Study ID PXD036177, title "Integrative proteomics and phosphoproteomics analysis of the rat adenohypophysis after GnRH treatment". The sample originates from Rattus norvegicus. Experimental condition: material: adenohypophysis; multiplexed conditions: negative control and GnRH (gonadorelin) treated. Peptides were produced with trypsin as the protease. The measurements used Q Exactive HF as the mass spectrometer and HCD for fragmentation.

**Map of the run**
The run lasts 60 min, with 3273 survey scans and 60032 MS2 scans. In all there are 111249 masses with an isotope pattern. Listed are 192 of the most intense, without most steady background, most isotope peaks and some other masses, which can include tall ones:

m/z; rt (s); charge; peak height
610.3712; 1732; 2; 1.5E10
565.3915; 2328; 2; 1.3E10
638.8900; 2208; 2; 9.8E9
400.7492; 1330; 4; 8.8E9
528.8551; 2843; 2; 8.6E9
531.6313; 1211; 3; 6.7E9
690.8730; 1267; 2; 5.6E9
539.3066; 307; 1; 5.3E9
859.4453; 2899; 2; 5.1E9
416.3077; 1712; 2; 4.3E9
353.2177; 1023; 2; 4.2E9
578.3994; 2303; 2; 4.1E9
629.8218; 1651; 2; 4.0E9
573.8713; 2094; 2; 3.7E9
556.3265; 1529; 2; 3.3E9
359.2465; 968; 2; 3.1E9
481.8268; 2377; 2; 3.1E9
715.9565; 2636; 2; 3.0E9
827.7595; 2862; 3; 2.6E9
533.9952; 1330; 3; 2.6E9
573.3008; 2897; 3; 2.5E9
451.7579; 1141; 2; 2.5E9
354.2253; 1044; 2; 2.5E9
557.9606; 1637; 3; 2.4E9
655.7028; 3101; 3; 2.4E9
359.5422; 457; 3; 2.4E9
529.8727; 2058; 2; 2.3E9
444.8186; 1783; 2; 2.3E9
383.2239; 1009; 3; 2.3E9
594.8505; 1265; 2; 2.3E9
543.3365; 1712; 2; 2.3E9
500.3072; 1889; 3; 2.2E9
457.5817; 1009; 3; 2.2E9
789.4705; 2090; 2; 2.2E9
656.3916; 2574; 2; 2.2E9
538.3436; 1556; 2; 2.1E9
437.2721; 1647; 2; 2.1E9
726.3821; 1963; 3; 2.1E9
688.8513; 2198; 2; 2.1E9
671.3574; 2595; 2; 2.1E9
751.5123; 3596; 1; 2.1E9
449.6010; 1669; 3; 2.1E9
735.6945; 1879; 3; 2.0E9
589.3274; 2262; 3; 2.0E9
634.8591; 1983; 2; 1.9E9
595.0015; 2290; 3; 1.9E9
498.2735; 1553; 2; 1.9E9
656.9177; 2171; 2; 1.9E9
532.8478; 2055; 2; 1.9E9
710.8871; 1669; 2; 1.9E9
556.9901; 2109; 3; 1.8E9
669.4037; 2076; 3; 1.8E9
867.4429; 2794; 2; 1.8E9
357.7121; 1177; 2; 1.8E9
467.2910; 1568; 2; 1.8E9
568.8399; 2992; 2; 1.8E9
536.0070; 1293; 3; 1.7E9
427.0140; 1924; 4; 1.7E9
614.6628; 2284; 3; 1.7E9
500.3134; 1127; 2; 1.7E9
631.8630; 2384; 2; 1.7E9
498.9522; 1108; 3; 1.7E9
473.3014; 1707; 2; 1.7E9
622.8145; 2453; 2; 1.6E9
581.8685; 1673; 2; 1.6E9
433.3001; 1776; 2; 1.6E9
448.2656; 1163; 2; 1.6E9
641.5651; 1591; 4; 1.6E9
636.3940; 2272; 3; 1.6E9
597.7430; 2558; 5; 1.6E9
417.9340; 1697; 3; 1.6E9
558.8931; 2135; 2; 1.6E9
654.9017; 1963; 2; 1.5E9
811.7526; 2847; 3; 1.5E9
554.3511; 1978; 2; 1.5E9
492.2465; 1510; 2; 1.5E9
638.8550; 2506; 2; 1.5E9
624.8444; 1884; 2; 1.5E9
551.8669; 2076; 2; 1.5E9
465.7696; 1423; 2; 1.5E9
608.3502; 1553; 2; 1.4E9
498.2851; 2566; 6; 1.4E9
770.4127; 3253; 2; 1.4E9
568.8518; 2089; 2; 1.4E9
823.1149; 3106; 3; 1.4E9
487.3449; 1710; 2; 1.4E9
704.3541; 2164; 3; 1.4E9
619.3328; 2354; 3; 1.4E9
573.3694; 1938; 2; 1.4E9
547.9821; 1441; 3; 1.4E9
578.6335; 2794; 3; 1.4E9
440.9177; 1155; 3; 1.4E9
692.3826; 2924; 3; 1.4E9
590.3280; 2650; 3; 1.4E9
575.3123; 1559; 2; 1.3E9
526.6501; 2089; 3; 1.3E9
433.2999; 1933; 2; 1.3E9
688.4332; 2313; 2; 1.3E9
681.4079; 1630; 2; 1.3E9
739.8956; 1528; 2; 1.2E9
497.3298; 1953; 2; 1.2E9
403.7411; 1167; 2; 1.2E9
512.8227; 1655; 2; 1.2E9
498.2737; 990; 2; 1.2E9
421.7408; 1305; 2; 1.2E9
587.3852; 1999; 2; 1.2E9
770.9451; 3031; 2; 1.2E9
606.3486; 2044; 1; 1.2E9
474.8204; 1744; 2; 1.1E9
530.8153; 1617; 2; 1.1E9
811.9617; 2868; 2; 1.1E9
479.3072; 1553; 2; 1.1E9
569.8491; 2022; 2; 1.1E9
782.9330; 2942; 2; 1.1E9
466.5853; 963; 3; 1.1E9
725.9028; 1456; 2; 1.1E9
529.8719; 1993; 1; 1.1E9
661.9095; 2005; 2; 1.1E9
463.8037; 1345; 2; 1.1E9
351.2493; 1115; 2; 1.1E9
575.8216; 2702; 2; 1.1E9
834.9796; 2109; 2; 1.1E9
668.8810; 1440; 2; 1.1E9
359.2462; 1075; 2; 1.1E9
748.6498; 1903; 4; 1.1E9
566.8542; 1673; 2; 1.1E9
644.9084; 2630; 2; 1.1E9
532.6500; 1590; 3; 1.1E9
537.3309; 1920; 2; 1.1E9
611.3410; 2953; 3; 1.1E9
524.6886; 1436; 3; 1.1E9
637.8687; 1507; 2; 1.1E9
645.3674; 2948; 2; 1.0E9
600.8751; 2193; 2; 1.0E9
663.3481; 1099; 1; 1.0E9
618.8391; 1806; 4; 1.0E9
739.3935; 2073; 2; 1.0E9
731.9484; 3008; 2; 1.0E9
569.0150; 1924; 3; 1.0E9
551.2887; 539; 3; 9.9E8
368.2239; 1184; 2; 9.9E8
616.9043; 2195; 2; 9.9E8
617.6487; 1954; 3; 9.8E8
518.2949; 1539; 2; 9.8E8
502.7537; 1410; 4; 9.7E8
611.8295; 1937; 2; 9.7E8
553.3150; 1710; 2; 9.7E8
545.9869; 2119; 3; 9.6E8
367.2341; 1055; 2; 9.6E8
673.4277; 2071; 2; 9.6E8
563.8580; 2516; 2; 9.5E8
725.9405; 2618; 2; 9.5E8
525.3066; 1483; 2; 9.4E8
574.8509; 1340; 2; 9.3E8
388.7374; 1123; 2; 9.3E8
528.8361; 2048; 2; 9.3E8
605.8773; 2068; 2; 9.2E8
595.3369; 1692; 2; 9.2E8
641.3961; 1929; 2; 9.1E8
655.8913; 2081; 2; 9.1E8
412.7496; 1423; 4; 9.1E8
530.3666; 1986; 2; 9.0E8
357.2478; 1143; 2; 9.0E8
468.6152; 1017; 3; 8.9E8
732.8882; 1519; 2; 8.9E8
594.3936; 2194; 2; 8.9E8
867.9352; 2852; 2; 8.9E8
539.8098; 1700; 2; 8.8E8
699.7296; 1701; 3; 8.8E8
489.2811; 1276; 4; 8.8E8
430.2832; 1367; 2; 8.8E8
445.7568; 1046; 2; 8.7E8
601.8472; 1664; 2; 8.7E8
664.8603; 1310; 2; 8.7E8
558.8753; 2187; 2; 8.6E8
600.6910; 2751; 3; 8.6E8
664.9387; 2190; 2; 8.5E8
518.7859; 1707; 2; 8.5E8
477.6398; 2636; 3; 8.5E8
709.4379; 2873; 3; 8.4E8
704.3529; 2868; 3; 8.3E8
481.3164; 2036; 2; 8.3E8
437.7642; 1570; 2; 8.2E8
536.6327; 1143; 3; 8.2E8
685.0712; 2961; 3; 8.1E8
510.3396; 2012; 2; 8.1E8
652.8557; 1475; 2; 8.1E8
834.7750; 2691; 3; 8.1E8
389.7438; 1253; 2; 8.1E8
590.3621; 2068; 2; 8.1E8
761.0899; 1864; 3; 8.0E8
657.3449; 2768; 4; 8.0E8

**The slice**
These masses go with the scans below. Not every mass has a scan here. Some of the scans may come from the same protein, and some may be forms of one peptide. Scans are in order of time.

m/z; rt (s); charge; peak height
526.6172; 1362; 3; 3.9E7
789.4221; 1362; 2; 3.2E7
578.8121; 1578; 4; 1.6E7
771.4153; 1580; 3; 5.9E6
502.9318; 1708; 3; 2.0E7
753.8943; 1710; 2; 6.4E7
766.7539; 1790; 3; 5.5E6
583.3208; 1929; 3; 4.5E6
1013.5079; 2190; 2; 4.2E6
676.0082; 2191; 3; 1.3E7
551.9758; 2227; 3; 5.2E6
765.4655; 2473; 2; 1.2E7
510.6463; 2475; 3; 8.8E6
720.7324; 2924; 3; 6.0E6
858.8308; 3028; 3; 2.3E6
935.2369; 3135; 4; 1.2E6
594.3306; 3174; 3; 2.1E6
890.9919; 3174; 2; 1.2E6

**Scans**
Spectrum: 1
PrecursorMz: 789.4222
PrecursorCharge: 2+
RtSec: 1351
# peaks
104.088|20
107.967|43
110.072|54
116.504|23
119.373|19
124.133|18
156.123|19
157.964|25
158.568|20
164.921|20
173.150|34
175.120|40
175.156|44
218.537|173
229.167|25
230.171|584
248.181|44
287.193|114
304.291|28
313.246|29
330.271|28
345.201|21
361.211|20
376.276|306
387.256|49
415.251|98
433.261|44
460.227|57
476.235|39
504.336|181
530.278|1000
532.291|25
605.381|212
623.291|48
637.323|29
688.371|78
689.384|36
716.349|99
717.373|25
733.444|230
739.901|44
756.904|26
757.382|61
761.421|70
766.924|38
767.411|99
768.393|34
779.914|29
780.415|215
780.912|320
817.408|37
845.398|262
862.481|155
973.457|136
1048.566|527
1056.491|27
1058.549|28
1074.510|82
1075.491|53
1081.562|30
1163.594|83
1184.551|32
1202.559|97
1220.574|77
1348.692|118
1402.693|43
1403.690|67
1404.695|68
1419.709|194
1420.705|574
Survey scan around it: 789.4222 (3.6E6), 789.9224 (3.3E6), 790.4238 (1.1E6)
Call: [+229.1629]-GQDWEQTQK[+229.1629]
Confidence: confident, 99%
Other contenders: none in contention
Protein: Deaminated glutathione amidase (Nit1, Q7TQ94)
Assignments: 376.276 [y(1)], 504.336 [y(2)], 605.381 [y(3)], 733.444 [y(4)], 862.481 [y(5)], 1048.566 [y(6)], 1163.594 [y(7)], 287.193 [b(1)], 415.251 [b(2)], 530.278 [b(3)], 716.349 [b(4)], 845.398 [b(5)], 973.457 [b(6)], 1074.510 [b(7)], 1202.559 [b(8)], 637.323 [y(8)-H2O²⁺], 1056.491 [b(7)-H2O], 1184.551 [b(8)-H2O], 387.256 [a(2)], 817.408 [a(5)], 780.415 [parent-H2O²⁺], 780.912 [parent-NH3²⁺], 230.171 [cleaved tag]

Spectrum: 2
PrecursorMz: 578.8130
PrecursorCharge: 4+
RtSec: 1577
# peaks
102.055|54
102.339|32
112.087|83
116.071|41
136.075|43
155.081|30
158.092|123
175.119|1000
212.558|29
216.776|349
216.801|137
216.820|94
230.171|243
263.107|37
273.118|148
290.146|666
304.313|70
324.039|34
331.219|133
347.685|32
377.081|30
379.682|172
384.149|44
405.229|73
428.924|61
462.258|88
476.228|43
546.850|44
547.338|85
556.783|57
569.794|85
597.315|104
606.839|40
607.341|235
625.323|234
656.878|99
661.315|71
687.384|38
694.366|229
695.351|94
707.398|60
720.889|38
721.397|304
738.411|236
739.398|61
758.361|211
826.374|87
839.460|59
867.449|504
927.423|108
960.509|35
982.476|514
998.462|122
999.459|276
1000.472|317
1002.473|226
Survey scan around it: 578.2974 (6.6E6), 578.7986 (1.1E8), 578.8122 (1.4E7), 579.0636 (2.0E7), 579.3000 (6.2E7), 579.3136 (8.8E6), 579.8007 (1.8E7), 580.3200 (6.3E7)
Call: [+229.1629]-K[+229.1629]THLC[+57.0215]DVEIPGQGPM[+15.9949]R
Confidence: fairly confident, 90%
Other contenders: none in contention
Protein: Deaminated glutathione amidase (Nit1, Q7TQ94)
Assignments: 175.119 [y(1)], 476.228 [y(4)], 661.315 [y(6)], 758.361 [y(7)], 379.682 [y(7)²⁺], 1000.472 [y(9)], 607.341 [b(6)²⁺], 405.229 [b(6)³⁺], 656.878 [b(7)²⁺], 721.397 [b(8)²⁺], 158.092 [y(1)-NH3], 694.366 [y(7)-CH4SO], 347.685 [y(7)-CH4SO²⁺], 982.476 [y(9)-H2O], 102.055 [immonium E], 112.087 [immonium R-NH3], 230.171 [cleaved tag]

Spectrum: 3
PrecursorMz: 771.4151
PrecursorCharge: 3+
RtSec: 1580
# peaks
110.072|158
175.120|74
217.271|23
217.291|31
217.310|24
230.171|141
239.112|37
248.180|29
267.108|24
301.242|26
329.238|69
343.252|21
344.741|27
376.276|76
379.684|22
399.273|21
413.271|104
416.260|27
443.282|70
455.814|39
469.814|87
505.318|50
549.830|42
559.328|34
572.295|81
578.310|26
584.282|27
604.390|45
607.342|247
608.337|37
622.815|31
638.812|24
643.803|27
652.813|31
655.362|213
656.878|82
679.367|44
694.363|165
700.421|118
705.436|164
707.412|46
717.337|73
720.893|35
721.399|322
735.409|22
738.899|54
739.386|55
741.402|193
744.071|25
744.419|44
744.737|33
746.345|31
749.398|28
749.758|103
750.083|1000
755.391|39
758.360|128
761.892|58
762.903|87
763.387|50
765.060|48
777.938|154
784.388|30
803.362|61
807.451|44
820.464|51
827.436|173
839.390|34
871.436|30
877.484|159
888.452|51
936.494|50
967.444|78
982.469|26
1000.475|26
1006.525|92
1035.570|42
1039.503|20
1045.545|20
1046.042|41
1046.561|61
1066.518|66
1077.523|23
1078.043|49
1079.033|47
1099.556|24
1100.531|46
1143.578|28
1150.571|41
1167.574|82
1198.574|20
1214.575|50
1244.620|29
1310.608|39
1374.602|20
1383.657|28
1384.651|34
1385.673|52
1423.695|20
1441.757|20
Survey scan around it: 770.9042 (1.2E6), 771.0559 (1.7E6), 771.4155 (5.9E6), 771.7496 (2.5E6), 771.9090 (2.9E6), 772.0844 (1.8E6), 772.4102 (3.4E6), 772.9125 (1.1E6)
The same neutral mass as scan 2, at another charge and at about the same time. Recurring here: scan 2's b(6)²⁺, b(7)²⁺, b(8)²⁺, y(1), y(7), y(7)²⁺ and y(9).
Call: [+229.1629]-K[+229.1629]THLC[+57.0215]DVEIPGQGPM[+15.9949]R
Confidence: confident, 99%
Other contenders: none in contention
Protein: Deaminated glutathione amidase (Nit1, Q7TQ94)
Assignments: 175.120 [y(1)], 758.360 [y(7)], 379.684 [y(7)²⁺], 871.436 [y(8)], 1000.475 [y(9)], 1099.556 [y(10)], 1214.575 [y(11)], 1374.602 [y(12)], 344.741 [b(2)²⁺], 413.271 [b(3)²⁺], 469.814 [b(4)²⁺], 549.830 [b(5)²⁺], 607.342 [b(6)²⁺], 656.878 [b(7)²⁺], 721.399 [b(8)²⁺], 777.938 [b(9)²⁺], 694.363 [y(7)-CH4SO], 807.451 [y(8)-CH4SO], 936.494 [y(9)-CH4SO], 982.469 [y(9)-H2O], 1310.608 [y(12)-CH4SO], 1423.695 [y(13)-CH4SO], 750.083 [parent-CH4SO³⁺], 110.072 [immonium H], 230.171 [cleaved tag]

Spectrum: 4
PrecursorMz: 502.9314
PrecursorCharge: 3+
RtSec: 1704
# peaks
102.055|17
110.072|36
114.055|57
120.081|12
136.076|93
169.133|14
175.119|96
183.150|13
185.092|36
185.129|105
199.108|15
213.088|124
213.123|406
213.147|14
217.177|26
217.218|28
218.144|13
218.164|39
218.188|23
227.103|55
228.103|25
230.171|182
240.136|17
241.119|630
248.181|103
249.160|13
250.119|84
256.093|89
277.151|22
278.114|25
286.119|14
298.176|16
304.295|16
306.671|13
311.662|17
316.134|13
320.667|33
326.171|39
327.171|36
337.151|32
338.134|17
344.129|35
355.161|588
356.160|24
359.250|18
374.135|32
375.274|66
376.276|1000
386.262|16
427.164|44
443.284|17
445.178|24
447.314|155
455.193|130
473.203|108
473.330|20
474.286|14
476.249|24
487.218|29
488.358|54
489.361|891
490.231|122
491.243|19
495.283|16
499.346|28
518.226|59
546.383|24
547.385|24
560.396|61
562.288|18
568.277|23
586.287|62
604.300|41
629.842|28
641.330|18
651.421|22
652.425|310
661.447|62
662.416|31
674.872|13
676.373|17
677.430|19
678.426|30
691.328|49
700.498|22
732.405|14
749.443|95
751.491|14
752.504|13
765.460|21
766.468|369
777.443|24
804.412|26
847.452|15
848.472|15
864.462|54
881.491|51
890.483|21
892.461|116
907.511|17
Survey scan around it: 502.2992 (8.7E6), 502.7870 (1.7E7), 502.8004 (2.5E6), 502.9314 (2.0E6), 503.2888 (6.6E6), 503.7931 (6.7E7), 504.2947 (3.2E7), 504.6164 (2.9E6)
Call: [+229.1629]-TC[+57.0215]AELVQEATR
Confidence: fairly confident, 90%
Other contenders: none in contention
Protein: Deaminated glutathione amidase (Nit1, Q7TQ94)
Assignments: 175.119 [y(1)], 476.249 [y(4)], 604.300 [y(5)], 491.243 [b(2)], 562.288 [b(3)], 691.328 [b(4)], 804.412 [b(5)], 586.287 [y(5)-H2O], 102.055 [immonium E], 230.171 [cleaved tag]

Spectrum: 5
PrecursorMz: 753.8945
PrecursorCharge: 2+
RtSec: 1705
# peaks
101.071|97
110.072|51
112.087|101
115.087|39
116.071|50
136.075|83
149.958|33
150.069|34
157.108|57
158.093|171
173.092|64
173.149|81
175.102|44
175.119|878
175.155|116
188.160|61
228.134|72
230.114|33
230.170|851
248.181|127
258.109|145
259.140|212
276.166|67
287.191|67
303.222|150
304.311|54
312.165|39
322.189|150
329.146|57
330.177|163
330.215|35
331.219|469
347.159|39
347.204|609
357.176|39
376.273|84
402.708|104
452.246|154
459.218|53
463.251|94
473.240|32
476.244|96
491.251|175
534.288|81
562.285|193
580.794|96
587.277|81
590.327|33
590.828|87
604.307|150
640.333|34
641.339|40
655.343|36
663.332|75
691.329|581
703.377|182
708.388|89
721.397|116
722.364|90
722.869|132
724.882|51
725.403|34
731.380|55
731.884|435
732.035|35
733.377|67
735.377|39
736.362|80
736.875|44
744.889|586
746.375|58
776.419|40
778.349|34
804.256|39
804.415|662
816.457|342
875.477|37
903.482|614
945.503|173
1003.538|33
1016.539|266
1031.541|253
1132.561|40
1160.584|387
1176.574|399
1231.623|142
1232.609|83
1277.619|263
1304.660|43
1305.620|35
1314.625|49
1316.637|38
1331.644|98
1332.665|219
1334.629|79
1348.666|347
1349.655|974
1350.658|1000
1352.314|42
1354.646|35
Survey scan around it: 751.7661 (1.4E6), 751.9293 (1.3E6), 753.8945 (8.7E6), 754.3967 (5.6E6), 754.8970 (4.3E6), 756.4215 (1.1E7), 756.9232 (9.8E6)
The same neutral mass as scan 4, at another charge and at about the same time. Shared peaks include scan 4's b(2), b(3), b(4), b(5), y(1), y(4) and y(5).
Call: [+229.1629]-TC[+57.0215]AELVQEATR
Confidence: confident, 99%
Other contenders: none in contention
Protein: Deaminated glutathione amidase (Nit1, Q7TQ94)
Assignments: 175.119 [y(1)], 276.166 [y(2)], 347.204 [y(3)], 476.244 [y(4)], 604.307 [y(5)], 703.377 [y(6)], 816.457 [y(7)], 945.503 [y(8)], 1016.539 [y(9)], 1176.574 [y(10)], 331.219 [b(1)], 491.251 [b(2)], 562.285 [b(3)], 691.329 [b(4)], 804.415 [b(5)], 903.482 [b(6)], 1031.541 [b(7)], 1160.584 [b(8)], 1231.623 [b(9)], 1332.665 [b(10)], 157.108 [y(1)-H2O], 158.093 [y(1)-NH3], 259.140 [y(2)-NH3], 330.177 [y(3)-NH3], 459.218 [y(4)-NH3], 587.277 [y(5)-NH3], 473.240 [b(2)-H2O], 303.222 [a(1)], 463.251 [a(2)], 534.288 [a(3)], 663.332 [a(4)], 776.419 [a(5)], 744.889 [parent-H2O²⁺], 173.092 [internal AT], 228.134 [internal VQ], 230.114 [internal QE-CO], 258.109 [internal QE], 329.146 [internal QEA], 357.176 [internal VQE], 101.071 [immonium Q], 112.087 [immonium R-NH3], 230.170 [cleaved tag]

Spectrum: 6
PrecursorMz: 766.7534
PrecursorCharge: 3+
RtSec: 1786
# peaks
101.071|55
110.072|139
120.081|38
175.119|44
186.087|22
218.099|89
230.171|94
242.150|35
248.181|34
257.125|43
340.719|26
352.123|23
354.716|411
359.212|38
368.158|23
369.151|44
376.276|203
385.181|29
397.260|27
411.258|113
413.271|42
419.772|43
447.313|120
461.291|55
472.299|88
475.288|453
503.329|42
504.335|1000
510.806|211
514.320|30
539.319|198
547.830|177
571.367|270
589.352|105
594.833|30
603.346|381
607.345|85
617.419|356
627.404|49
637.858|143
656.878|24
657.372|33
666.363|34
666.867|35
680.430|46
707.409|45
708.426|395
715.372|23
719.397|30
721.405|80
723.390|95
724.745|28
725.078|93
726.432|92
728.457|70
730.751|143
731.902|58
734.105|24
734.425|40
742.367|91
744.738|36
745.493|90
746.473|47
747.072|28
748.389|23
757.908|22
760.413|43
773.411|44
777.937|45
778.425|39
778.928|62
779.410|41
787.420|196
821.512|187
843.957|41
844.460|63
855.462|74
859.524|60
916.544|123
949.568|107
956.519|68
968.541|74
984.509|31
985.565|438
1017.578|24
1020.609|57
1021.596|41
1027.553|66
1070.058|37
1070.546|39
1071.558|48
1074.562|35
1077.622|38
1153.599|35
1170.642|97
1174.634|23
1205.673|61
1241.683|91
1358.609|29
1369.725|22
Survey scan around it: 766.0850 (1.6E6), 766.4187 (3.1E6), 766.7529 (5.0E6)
Call: [+229.1629]-K[+229.1629]THLC[+57.0215]DVEIPGQGPMR at M+2
Confidence: doubtful, 35%
Other contenders: none in contention
Protein: Deaminated glutathione amidase (Nit1, Q7TQ94), if the peptide is right
Assignments: 175.119 [y(1)], 742.367 [y(7)], 855.462 [y(8)], 984.509 [y(9)], 1358.609 [y(12)], 413.271 [b(3)²⁺], 607.345 [b(6)²⁺], 656.878 [b(7)²⁺], 721.405 [b(8)²⁺], 777.937 [b(9)²⁺], 461.291 [b(4)-NH3²⁺], 760.413 [parent-NH3³⁺], 101.071 [immonium Q], 110.072 [immonium H], 230.171 [cleaved tag]

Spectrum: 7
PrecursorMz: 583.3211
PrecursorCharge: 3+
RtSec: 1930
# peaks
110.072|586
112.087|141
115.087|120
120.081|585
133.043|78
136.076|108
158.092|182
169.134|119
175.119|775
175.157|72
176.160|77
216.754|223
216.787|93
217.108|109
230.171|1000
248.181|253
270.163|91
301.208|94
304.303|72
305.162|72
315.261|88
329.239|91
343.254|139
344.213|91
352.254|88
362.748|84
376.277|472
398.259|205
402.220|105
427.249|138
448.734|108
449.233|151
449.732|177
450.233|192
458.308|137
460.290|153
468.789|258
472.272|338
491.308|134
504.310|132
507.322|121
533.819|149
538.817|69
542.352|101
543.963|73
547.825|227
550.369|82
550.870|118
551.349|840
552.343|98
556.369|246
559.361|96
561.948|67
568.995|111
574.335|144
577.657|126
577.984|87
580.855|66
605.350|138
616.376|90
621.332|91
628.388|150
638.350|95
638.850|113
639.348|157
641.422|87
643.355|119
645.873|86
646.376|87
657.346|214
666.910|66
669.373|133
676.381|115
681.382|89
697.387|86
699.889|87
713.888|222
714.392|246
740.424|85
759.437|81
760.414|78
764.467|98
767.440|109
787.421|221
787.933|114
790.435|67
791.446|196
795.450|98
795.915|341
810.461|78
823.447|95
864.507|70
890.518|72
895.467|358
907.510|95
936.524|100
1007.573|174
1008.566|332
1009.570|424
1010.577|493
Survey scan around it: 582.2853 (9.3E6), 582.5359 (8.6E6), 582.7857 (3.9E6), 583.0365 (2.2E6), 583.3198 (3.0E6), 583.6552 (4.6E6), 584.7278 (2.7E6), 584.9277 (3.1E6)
Call: [+229.1629]-NQPQRPESFLFR
Confidence: confident, 99%
Other contenders: none in contention
Protein: Leucine rich repeats and calponin homology domain containing 3 (Lrch3, A0A8I5ZJI0)
Assignments: 175.119 [y(1)], 669.373 [y(5)], 895.467 [y(7)], 638.850 [y(10)²⁺], 344.213 [b(1)], 472.272 [b(2)], 697.387 [b(4)], 427.249 [b(5)²⁺], 657.346 [b(9)²⁺], 713.888 [b(10)²⁺], 787.421 [b(11)²⁺], 158.092 [y(1)-NH3], 305.162 [y(2)-NH3], 112.087 [immonium R-NH3], 120.081 [immonium F], 230.171 [cleaved tag], 639.348 [y(10)²⁺+i], 714.392 [b(10)²⁺+i]

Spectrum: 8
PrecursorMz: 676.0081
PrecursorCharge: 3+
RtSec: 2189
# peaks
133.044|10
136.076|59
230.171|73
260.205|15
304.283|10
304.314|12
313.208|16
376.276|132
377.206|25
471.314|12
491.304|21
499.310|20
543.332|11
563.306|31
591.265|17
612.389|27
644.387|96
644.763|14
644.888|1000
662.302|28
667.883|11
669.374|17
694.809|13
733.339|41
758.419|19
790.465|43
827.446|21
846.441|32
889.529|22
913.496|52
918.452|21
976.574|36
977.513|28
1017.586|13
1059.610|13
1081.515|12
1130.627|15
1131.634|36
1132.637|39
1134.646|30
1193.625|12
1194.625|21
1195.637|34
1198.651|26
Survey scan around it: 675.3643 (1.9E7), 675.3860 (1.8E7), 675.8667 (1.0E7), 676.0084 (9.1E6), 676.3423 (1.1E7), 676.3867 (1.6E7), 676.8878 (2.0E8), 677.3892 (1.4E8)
Call: [+229.1629]-AIESQC[+57.0215]YVIAAAQC[+57.0215]GR
Confidence: fairly confident, 90%
Other contenders: none in contention
Protein: Deaminated glutathione amidase (Nit1, Q7TQ94)
Assignments: 591.265 [y(5)], 662.302 [y(6)], 733.339 [y(7)], 543.332 [b(3)], 758.419 [b(5)], 918.452 [b(6)], 1081.515 [b(7)], 133.044 [immonium C(cam)], 136.076 [immonium Y], 230.171 [cleaved tag]

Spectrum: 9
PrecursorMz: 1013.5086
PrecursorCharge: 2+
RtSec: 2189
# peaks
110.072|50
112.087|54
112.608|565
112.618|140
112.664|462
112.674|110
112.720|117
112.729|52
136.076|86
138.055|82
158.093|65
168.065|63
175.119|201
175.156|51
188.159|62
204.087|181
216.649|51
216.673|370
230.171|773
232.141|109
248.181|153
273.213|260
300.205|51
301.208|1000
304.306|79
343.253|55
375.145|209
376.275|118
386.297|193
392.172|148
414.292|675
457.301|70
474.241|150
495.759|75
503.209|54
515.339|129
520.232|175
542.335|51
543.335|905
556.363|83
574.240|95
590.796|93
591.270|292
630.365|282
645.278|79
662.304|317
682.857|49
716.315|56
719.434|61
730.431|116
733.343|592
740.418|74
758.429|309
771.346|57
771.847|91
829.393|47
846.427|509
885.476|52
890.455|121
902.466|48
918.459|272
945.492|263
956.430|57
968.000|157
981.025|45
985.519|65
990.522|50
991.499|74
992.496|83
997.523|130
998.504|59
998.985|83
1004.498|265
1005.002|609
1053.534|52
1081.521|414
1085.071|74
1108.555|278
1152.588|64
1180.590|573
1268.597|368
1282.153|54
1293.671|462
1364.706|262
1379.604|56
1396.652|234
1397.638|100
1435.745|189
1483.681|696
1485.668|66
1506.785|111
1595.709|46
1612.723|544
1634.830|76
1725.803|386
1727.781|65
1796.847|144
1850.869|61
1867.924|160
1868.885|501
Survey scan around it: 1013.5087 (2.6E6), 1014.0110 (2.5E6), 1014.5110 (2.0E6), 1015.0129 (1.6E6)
Same neutral mass as scan 8, in a different charge state and at about the same time. Shared peaks include scan 8's b(3), b(5), b(6), b(7), y(5), y(6) and y(7).
Call: [+229.1629]-AIESQC[+57.0215]YVIAAAQC[+57.0215]GR
Confidence: confident, 99%
Other contenders: none in contention
Protein: Deaminated glutathione amidase (Nit1, Q7TQ94)
Assignments: 175.119 [y(1)], 232.141 [y(2)], 392.172 [y(3)], 520.232 [y(4)], 591.270 [y(5)], 662.304 [y(6)], 733.343 [y(7)], 846.427 [y(8)], 945.492 [y(9)], 1108.555 [y(10)], 1268.597 [y(11)], 1396.652 [y(12)], 1483.681 [y(13)], 1612.723 [y(14)], 1725.803 [y(15)], 301.208 [b(1)], 414.292 [b(2)], 543.335 [b(3)], 630.365 [b(4)], 758.429 [b(5)], 918.459 [b(6)], 1081.521 [b(7)], 1180.590 [b(8)], 1293.671 [b(9)], 1364.706 [b(10)], 1435.745 [b(11)], 1506.785 [b(12)], 1634.830 [b(13)], 158.093 [y(1)-NH3], 375.145 [y(3)-NH3], 503.209 [y(4)-NH3], 574.240 [y(5)-NH3], 645.278 [y(6)-NH3], 716.315 [y(7)-NH3], 829.393 [y(8)-NH3], 1595.709 [y(14)-NH3], 740.418 [b(5)-H2O], 273.213 [a(1)], 386.297 [a(2)], 515.339 [a(3)], 730.431 [a(5)], 1152.588 [a(8)], 1004.498 [parent-H2O²⁺], 1005.002 [parent-NH3²⁺], 112.087 [immonium R-NH3], 136.076 [immonium Y], 230.171 [cleaved tag]

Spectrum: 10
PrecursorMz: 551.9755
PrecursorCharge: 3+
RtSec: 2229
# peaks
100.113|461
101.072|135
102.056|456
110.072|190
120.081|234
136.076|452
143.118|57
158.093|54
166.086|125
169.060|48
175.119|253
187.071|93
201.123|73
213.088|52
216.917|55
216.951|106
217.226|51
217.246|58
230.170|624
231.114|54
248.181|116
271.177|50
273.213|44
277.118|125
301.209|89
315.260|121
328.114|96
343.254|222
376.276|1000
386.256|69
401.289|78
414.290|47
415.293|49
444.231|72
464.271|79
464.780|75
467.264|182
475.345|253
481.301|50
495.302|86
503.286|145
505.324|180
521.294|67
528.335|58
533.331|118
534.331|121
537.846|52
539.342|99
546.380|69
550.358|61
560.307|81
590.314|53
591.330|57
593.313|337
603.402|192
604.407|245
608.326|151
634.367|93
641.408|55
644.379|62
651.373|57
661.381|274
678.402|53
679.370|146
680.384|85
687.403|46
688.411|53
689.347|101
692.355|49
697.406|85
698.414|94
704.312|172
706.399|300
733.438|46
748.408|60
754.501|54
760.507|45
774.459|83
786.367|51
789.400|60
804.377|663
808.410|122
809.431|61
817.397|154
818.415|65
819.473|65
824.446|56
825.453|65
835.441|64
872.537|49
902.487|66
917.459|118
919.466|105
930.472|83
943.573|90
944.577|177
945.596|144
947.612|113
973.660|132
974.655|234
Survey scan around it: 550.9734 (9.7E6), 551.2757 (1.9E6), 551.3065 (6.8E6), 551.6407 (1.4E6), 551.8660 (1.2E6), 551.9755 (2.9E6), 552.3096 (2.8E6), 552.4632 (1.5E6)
Call: [+229.1629]-AYEILSNEEK[+229.1629]
Confidence: confident, 99%
Other contenders: none in contention
Protein: DnaJ homolog subfamily C member 16 (Dnajc16, Q5FVM7)
Assignments: 376.276 [y(1)], 505.324 [y(2)], 634.367 [y(3)], 748.408 [y(4)], 835.441 [y(5)], 301.209 [b(1)], 464.271 [b(2)], 593.313 [b(3)], 706.399 [b(4)], 819.473 [b(5)], 818.415 [y(5)-NH3], 273.213 [a(1)], 678.402 [a(4)], 102.056 [immonium E], 136.076 [immonium Y], 230.170 [cleaved tag]

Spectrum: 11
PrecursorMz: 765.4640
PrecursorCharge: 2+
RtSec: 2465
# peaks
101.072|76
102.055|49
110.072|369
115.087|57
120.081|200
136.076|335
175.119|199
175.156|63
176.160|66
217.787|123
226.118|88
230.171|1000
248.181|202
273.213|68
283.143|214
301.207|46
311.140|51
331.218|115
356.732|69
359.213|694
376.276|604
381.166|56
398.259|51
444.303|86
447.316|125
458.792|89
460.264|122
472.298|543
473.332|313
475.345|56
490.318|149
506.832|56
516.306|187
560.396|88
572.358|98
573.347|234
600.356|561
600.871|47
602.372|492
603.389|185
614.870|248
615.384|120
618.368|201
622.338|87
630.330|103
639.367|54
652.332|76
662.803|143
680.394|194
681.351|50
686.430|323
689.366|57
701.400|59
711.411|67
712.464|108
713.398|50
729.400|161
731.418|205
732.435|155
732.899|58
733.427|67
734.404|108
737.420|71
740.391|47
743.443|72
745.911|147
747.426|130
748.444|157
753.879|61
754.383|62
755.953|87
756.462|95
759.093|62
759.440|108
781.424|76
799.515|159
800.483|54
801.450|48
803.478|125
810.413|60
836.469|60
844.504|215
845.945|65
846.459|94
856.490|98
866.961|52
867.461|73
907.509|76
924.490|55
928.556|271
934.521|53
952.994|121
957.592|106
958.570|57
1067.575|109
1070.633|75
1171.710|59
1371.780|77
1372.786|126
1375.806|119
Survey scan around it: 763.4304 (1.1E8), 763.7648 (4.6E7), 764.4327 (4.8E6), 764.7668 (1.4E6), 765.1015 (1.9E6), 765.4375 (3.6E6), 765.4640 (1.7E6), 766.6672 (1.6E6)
Call: [+229.1629]-ETLIIEPEK[+229.1629]
Confidence: confident, 99%
Other contenders: none in contention
Protein: Protein phosphatase 1 regulatory subunit 12A (Ppp1r12a, Q10728)
Assignments: 376.276 [y(1)], 602.372 [y(3)], 731.418 [y(4)], 844.504 [y(5)], 957.592 [y(6)], 1171.710 [y(8)], 359.213 [b(1)], 460.264 [b(2)], 573.347 [b(3)], 686.430 [b(4)], 799.515 [b(5)], 928.556 [b(6)], 713.398 [y(4)-H2O], 331.218 [a(1)], 756.462 [parent-H2O²⁺], 102.055 [immonium E], 230.171 [cleaved tag]

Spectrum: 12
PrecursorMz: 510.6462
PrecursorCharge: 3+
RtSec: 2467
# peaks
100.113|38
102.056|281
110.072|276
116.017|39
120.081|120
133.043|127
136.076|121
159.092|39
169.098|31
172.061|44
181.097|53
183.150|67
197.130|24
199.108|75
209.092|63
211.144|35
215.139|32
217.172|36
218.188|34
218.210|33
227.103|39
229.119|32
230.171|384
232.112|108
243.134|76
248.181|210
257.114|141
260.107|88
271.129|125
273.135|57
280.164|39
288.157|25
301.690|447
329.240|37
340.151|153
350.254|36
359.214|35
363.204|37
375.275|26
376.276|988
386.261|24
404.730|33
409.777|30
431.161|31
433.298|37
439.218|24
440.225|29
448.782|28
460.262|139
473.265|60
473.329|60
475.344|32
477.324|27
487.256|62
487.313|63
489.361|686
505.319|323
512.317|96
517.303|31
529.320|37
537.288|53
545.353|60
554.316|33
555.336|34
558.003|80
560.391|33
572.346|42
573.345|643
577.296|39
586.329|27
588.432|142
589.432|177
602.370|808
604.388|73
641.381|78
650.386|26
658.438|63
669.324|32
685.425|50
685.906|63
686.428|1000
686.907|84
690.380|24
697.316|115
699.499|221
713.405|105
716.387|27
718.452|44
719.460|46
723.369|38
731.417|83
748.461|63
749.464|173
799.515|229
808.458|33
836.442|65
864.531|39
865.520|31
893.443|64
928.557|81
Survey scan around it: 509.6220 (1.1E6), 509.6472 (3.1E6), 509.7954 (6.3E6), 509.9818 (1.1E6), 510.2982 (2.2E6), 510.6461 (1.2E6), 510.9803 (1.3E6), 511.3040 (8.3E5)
Same neutral mass as scan 11, at another charge and at about the same time. Shared peaks include scan 11's b(2), b(3), b(4), b(5), b(6), y(1), y(3) and y(4).
Call: [+229.1629]-ETLIIEPEK[+229.1629]
Confidence: confident, 99%
Other contenders: none in contention
Protein: Protein phosphatase 1 regulatory subunit 12A (Ppp1r12a, Q10728)
Assignments: 376.276 [y(1)], 505.319 [y(2)], 602.370 [y(3)], 301.690 [y(3)²⁺], 731.417 [y(4)], 359.214 [b(1)], 460.262 [b(2)], 573.345 [b(3)], 686.428 [b(4)], 799.515 [b(5)], 928.557 [b(6)], 487.313 [y(2)-H2O], 713.405 [y(4)-H2O], 555.336 [b(3)-H2O], 545.353 [a(3)], 658.438 [a(4)], 197.130 [internal TL-H2O], 199.108 [internal EP-CO], 209.092 [internal EP-H2O], 215.139 [internal TL], 227.103 [internal EP], 243.134 [internal IE], 102.056 [immonium E], 230.171 [cleaved tag]

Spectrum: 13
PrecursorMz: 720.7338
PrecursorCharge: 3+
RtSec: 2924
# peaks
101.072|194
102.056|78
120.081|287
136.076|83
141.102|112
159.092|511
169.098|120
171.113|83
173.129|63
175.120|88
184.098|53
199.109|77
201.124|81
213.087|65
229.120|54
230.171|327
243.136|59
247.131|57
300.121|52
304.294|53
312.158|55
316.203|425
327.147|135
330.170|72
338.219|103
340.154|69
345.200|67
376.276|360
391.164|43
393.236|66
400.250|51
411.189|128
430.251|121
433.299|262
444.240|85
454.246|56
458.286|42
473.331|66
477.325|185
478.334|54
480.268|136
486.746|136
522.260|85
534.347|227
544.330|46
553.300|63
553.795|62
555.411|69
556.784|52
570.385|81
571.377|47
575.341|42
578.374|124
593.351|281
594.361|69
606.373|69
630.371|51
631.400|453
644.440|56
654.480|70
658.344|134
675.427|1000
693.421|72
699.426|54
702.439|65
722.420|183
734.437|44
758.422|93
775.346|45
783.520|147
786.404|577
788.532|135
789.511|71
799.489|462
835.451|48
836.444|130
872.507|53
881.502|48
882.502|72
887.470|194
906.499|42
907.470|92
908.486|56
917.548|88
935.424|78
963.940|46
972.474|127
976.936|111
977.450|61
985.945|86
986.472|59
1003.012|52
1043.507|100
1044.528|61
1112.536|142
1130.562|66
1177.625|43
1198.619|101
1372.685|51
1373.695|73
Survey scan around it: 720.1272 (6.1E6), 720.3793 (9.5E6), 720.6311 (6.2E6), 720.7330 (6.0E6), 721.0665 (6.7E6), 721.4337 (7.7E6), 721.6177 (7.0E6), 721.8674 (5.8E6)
Call: [+229.1629]-AEPMQWASLELPTTK[+229.1629]
Confidence: confident, 99%
Other contenders: none in contention
Protein: Cysteine and histidine-rich domain-containing protein 1 (Chordc1, D4A4T9)
Assignments: 376.276 [y(1)], 477.325 [y(2)], 578.374 [y(3)], 675.427 [y(4)], 338.219 [y(4)²⁺], 917.548 [y(6)], 430.251 [b(2)], 658.344 [b(4)], 786.404 [b(5)], 972.474 [b(6)], 1043.507 [b(7)], 1130.562 [b(8)], 1372.685 [b(10)], 1112.536 [b(8)-H2O], 312.158 [internal SLE-H2O], 330.170 [internal SLE], 101.072 [immonium Q], 102.056 [immonium E], 159.092 [immonium W], 230.171 [cleaved tag], 1373.695 [b(10)+i]

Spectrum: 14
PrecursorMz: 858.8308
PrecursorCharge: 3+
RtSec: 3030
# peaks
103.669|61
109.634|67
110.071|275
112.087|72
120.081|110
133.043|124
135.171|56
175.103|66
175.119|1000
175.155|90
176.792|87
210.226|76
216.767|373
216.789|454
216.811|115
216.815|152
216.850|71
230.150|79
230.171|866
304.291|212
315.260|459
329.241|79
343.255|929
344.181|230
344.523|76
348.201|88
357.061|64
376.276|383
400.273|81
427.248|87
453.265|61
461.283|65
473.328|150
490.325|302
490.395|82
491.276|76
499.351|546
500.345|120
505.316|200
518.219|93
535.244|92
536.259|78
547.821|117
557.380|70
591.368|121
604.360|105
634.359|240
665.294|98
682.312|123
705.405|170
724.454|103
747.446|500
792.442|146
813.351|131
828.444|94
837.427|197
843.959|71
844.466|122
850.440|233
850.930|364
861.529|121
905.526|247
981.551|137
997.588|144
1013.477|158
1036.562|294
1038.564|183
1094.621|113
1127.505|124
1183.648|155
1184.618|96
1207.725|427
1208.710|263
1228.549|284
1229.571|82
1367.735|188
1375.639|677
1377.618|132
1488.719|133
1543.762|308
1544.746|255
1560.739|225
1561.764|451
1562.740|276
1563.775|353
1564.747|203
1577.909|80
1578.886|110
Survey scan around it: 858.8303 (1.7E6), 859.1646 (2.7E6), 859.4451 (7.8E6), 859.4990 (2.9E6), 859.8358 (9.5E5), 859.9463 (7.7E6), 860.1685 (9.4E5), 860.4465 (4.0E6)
Call: [+229.1629]-IGVPQEQLC[+57.0215]LPLHILEEK[+229.1629]
Confidence: confident, 99%
Other contenders: none in contention
Protein: Leucine rich repeats and calponin homology domain containing 3 (Lrch3, A0A8I5ZJI0)
Assignments: 376.276 [y(1)], 505.316 [y(2)], 634.359 [y(3)], 747.446 [y(4)], 997.588 [y(6)], 1207.725 [y(8)], 604.360 [y(8)²⁺], 1038.564 [y(15)²⁺], 343.255 [b(1)], 400.273 [b(2)], 499.351 [b(3)], 724.454 [b(5)], 981.551 [b(7)], 1094.621 [b(8)], 1367.735 [b(10)], 1577.909 [b(12)], 905.526 [b(14)-H2O²⁺], 315.260 [a(1)], 348.201 [internal PLH], 461.283 [internal LPLH], 110.071 [immonium H], 133.043 [immonium C(cam)], 230.171 [cleaved tag]
Further peaks fit a co-eluting peptide: [+229.1629]-IFTNSLMFGTSDR, 2+, precursor 859.45. Ions: 175.119 [y(1)], 490.325 [b(2)], 535.244 [y(5)], 591.368 [b(3)], 682.312 [y(6)], 792.442 [b(5)], 813.351 [y(7)], 1036.562 [b(7)], 1127.505 [y(10)], 1543.762 [b(12)]

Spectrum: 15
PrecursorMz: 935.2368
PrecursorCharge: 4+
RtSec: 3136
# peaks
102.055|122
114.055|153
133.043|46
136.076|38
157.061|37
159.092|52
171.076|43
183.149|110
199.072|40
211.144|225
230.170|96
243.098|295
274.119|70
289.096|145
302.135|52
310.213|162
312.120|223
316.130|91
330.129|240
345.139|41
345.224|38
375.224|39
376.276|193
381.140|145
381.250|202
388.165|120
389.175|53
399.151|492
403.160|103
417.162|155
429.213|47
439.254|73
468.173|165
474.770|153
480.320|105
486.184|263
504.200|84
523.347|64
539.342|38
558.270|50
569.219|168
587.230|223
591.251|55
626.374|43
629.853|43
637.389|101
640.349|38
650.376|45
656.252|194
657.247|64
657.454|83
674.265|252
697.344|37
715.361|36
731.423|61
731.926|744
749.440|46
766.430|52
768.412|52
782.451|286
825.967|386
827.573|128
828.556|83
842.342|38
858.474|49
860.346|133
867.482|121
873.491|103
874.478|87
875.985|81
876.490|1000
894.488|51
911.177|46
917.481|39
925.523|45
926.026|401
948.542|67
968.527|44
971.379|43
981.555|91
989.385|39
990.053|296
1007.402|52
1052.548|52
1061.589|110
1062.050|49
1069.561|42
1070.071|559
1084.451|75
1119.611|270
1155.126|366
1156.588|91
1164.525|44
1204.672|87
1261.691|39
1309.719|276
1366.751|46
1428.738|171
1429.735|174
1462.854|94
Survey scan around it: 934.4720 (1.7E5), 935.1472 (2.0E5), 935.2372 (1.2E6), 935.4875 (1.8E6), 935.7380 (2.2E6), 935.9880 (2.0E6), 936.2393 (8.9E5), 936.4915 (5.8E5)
Call: [+42.0106]-AESSSTSWELPLVAVC[+57.0215]QVTSTPNK[+229.1629]QENFK[+229.1629]
Confidence: confident, 99%
Other contenders: none in contention
Protein: Deaminated glutathione amidase (Nit1, Q7TQ94)
Assignments: 376.276 [y(1)], 523.347 [y(2)], 637.389 [y(3)], 766.430 [y(4)], 894.488 [y(5)], 626.374 [y(6)²⁺], 1462.854 [y(8)], 731.926 [y(8)²⁺], 782.451 [y(9)²⁺], 825.967 [y(10)²⁺], 876.490 [y(11)²⁺], 926.026 [y(12)²⁺], 990.053 [y(13)²⁺], 1070.071 [y(14)²⁺], 1119.611 [y(15)²⁺], 1155.126 [y(16)²⁺], 1204.672 [y(17)²⁺], 1309.719 [y(19)²⁺], 873.491 [y(19)³⁺], 911.177 [y(20)³⁺], 114.055 [b(1)], 243.098 [b(2)], 330.129 [b(3)], 417.162 [b(4)], 504.200 [b(5)], 1007.402 [b(9)], 867.482 [y(11)-H2O²⁺], 981.555 [y(13)-NH3²⁺], 312.120 [b(3)-H2O], 399.151 [b(4)-H2O], 486.184 [b(5)-H2O], 587.230 [b(6)-H2O], 674.265 [b(7)-H2O], 860.346 [b(8)-H2O], 989.385 [b(9)-H2O], 302.135 [a(3)], 183.149 [internal LP-CO], 211.144 [internal LP], 274.119 [internal SW], 289.096 [internal C[+57.0215]Q], 310.213 [internal PLV], 316.130 [internal WE], 381.250 [internal PLVA], 388.165 [internal VC[+57.0215]Q], 403.160 [internal SWE], 429.213 [internal WEL], 480.320 [internal PLVAV], 640.349 [internal PLVAVC[+57.0215]], 102.055 [immonium E], 133.043 [immonium C(cam)], 159.092 [immonium W], 230.170 [cleaved tag]

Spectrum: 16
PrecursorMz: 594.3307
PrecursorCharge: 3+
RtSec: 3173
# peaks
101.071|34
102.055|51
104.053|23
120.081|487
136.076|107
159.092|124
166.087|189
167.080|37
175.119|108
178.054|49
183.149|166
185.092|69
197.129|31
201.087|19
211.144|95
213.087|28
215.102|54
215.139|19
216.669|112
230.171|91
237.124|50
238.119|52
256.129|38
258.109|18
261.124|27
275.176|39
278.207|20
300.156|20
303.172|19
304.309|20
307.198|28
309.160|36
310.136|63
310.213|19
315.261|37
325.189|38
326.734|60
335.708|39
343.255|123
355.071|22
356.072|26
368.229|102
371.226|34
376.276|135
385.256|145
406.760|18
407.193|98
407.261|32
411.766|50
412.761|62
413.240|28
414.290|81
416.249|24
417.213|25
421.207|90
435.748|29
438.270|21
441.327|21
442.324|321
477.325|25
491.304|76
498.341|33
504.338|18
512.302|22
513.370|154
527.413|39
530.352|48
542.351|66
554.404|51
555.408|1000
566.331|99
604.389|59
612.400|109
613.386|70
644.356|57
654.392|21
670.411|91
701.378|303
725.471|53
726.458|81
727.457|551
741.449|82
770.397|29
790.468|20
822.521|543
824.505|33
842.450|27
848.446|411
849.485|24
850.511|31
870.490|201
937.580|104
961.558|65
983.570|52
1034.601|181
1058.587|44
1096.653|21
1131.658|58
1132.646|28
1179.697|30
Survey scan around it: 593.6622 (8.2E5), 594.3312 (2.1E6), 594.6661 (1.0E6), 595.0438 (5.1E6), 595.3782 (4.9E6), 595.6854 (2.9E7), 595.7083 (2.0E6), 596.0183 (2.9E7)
Call: [+229.1629]-LAQAGAEILTYPSAF
Confidence: confident, 99%
Other contenders: none in contention
Protein: Deaminated glutathione amidase (Nit1, Q7TQ94)
Assignments: 166.087 [y(1)], 237.124 [y(2)], 421.207 [y(4)], 343.255 [b(1)], 414.290 [b(2)], 542.351 [b(3)], 613.386 [b(4)], 670.411 [b(5)], 741.449 [b(6)], 870.490 [b(7)], 983.570 [b(8)], 1096.653 [b(9)], 1179.697 [b(10)-H2O], 315.261 [a(1)], 101.071 [immonium Q], 102.055 [immonium E], 120.081 [immonium F], 136.076 [immonium Y], 230.171 [cleaved tag]

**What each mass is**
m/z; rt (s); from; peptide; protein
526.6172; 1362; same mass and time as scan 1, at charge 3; [+229.1629]-GQDWEQTQK[+229.1629]; Nit1
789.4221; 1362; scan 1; [+229.1629]-GQDWEQTQK[+229.1629]; Nit1
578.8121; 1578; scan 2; [+229.1629]-K[+229.1629]THLC[+57.0215]DVEIPGQGPM[+15.9949]R; Nit1
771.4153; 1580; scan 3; [+229.1629]-K[+229.1629]THLC[+57.0215]DVEIPGQGPM[+15.9949]R; Nit1
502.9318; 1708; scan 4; [+229.1629]-TC[+57.0215]AELVQEATR; Nit1
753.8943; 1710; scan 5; [+229.1629]-TC[+57.0215]AELVQEATR; Nit1
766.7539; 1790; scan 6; [+229.1629]-K[+229.1629]THLC[+57.0215]DVEIPGQGPMR at M+2 (only a guess); Nit1, if the peptide is right
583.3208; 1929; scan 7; [+229.1629]-NQPQRPESFLFR; Lrch3
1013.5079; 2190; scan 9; [+229.1629]-AIESQC[+57.0215]YVIAAAQC[+57.0215]GR; Nit1
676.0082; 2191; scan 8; [+229.1629]-AIESQC[+57.0215]YVIAAAQC[+57.0215]GR; Nit1
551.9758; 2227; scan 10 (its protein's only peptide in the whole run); [+229.1629]-AYEILSNEEK[+229.1629]; Dnajc16 (rests on one peptide)
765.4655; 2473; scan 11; [+229.1629]-ETLIIEPEK[+229.1629]; Ppp1r12a
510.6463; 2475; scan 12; [+229.1629]-ETLIIEPEK[+229.1629]; Ppp1r12a
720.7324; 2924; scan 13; [+229.1629]-AEPMQWASLELPTTK[+229.1629]; Chordc1
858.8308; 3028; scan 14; [+229.1629]-IGVPQEQLC[+57.0215]LPLHILEEK[+229.1629]; Lrch3
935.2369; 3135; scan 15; [+42.0106]-AESSSTSWELPLVAVC[+57.0215]QVTSTPNK[+229.1629]QENFK[+229.1629]; Nit1
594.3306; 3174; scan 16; [+229.1629]-LAQAGAEILTYPSAF; Nit1
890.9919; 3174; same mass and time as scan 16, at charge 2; [+229.1629]-LAQAGAEILTYPSAF; Nit1

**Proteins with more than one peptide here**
- Scans 1, 2, 3, 4, 5, 8, 9, 15 and 16: 6 peptides of Deaminated glutathione amidase (Nit1, Q7TQ94). These scans cover residues 38-77, 134-142, 162-177, 216-230 and 247-262 of its 327 residues. Scan 6 may belong here too.
- Scans 7 and 14: 2 peptides of Leucine rich repeats and calponin homology domain containing 3 (Lrch3, A0A8I5ZJI0). These scans cover residues 597-608 and 720-737 of its 769 residues.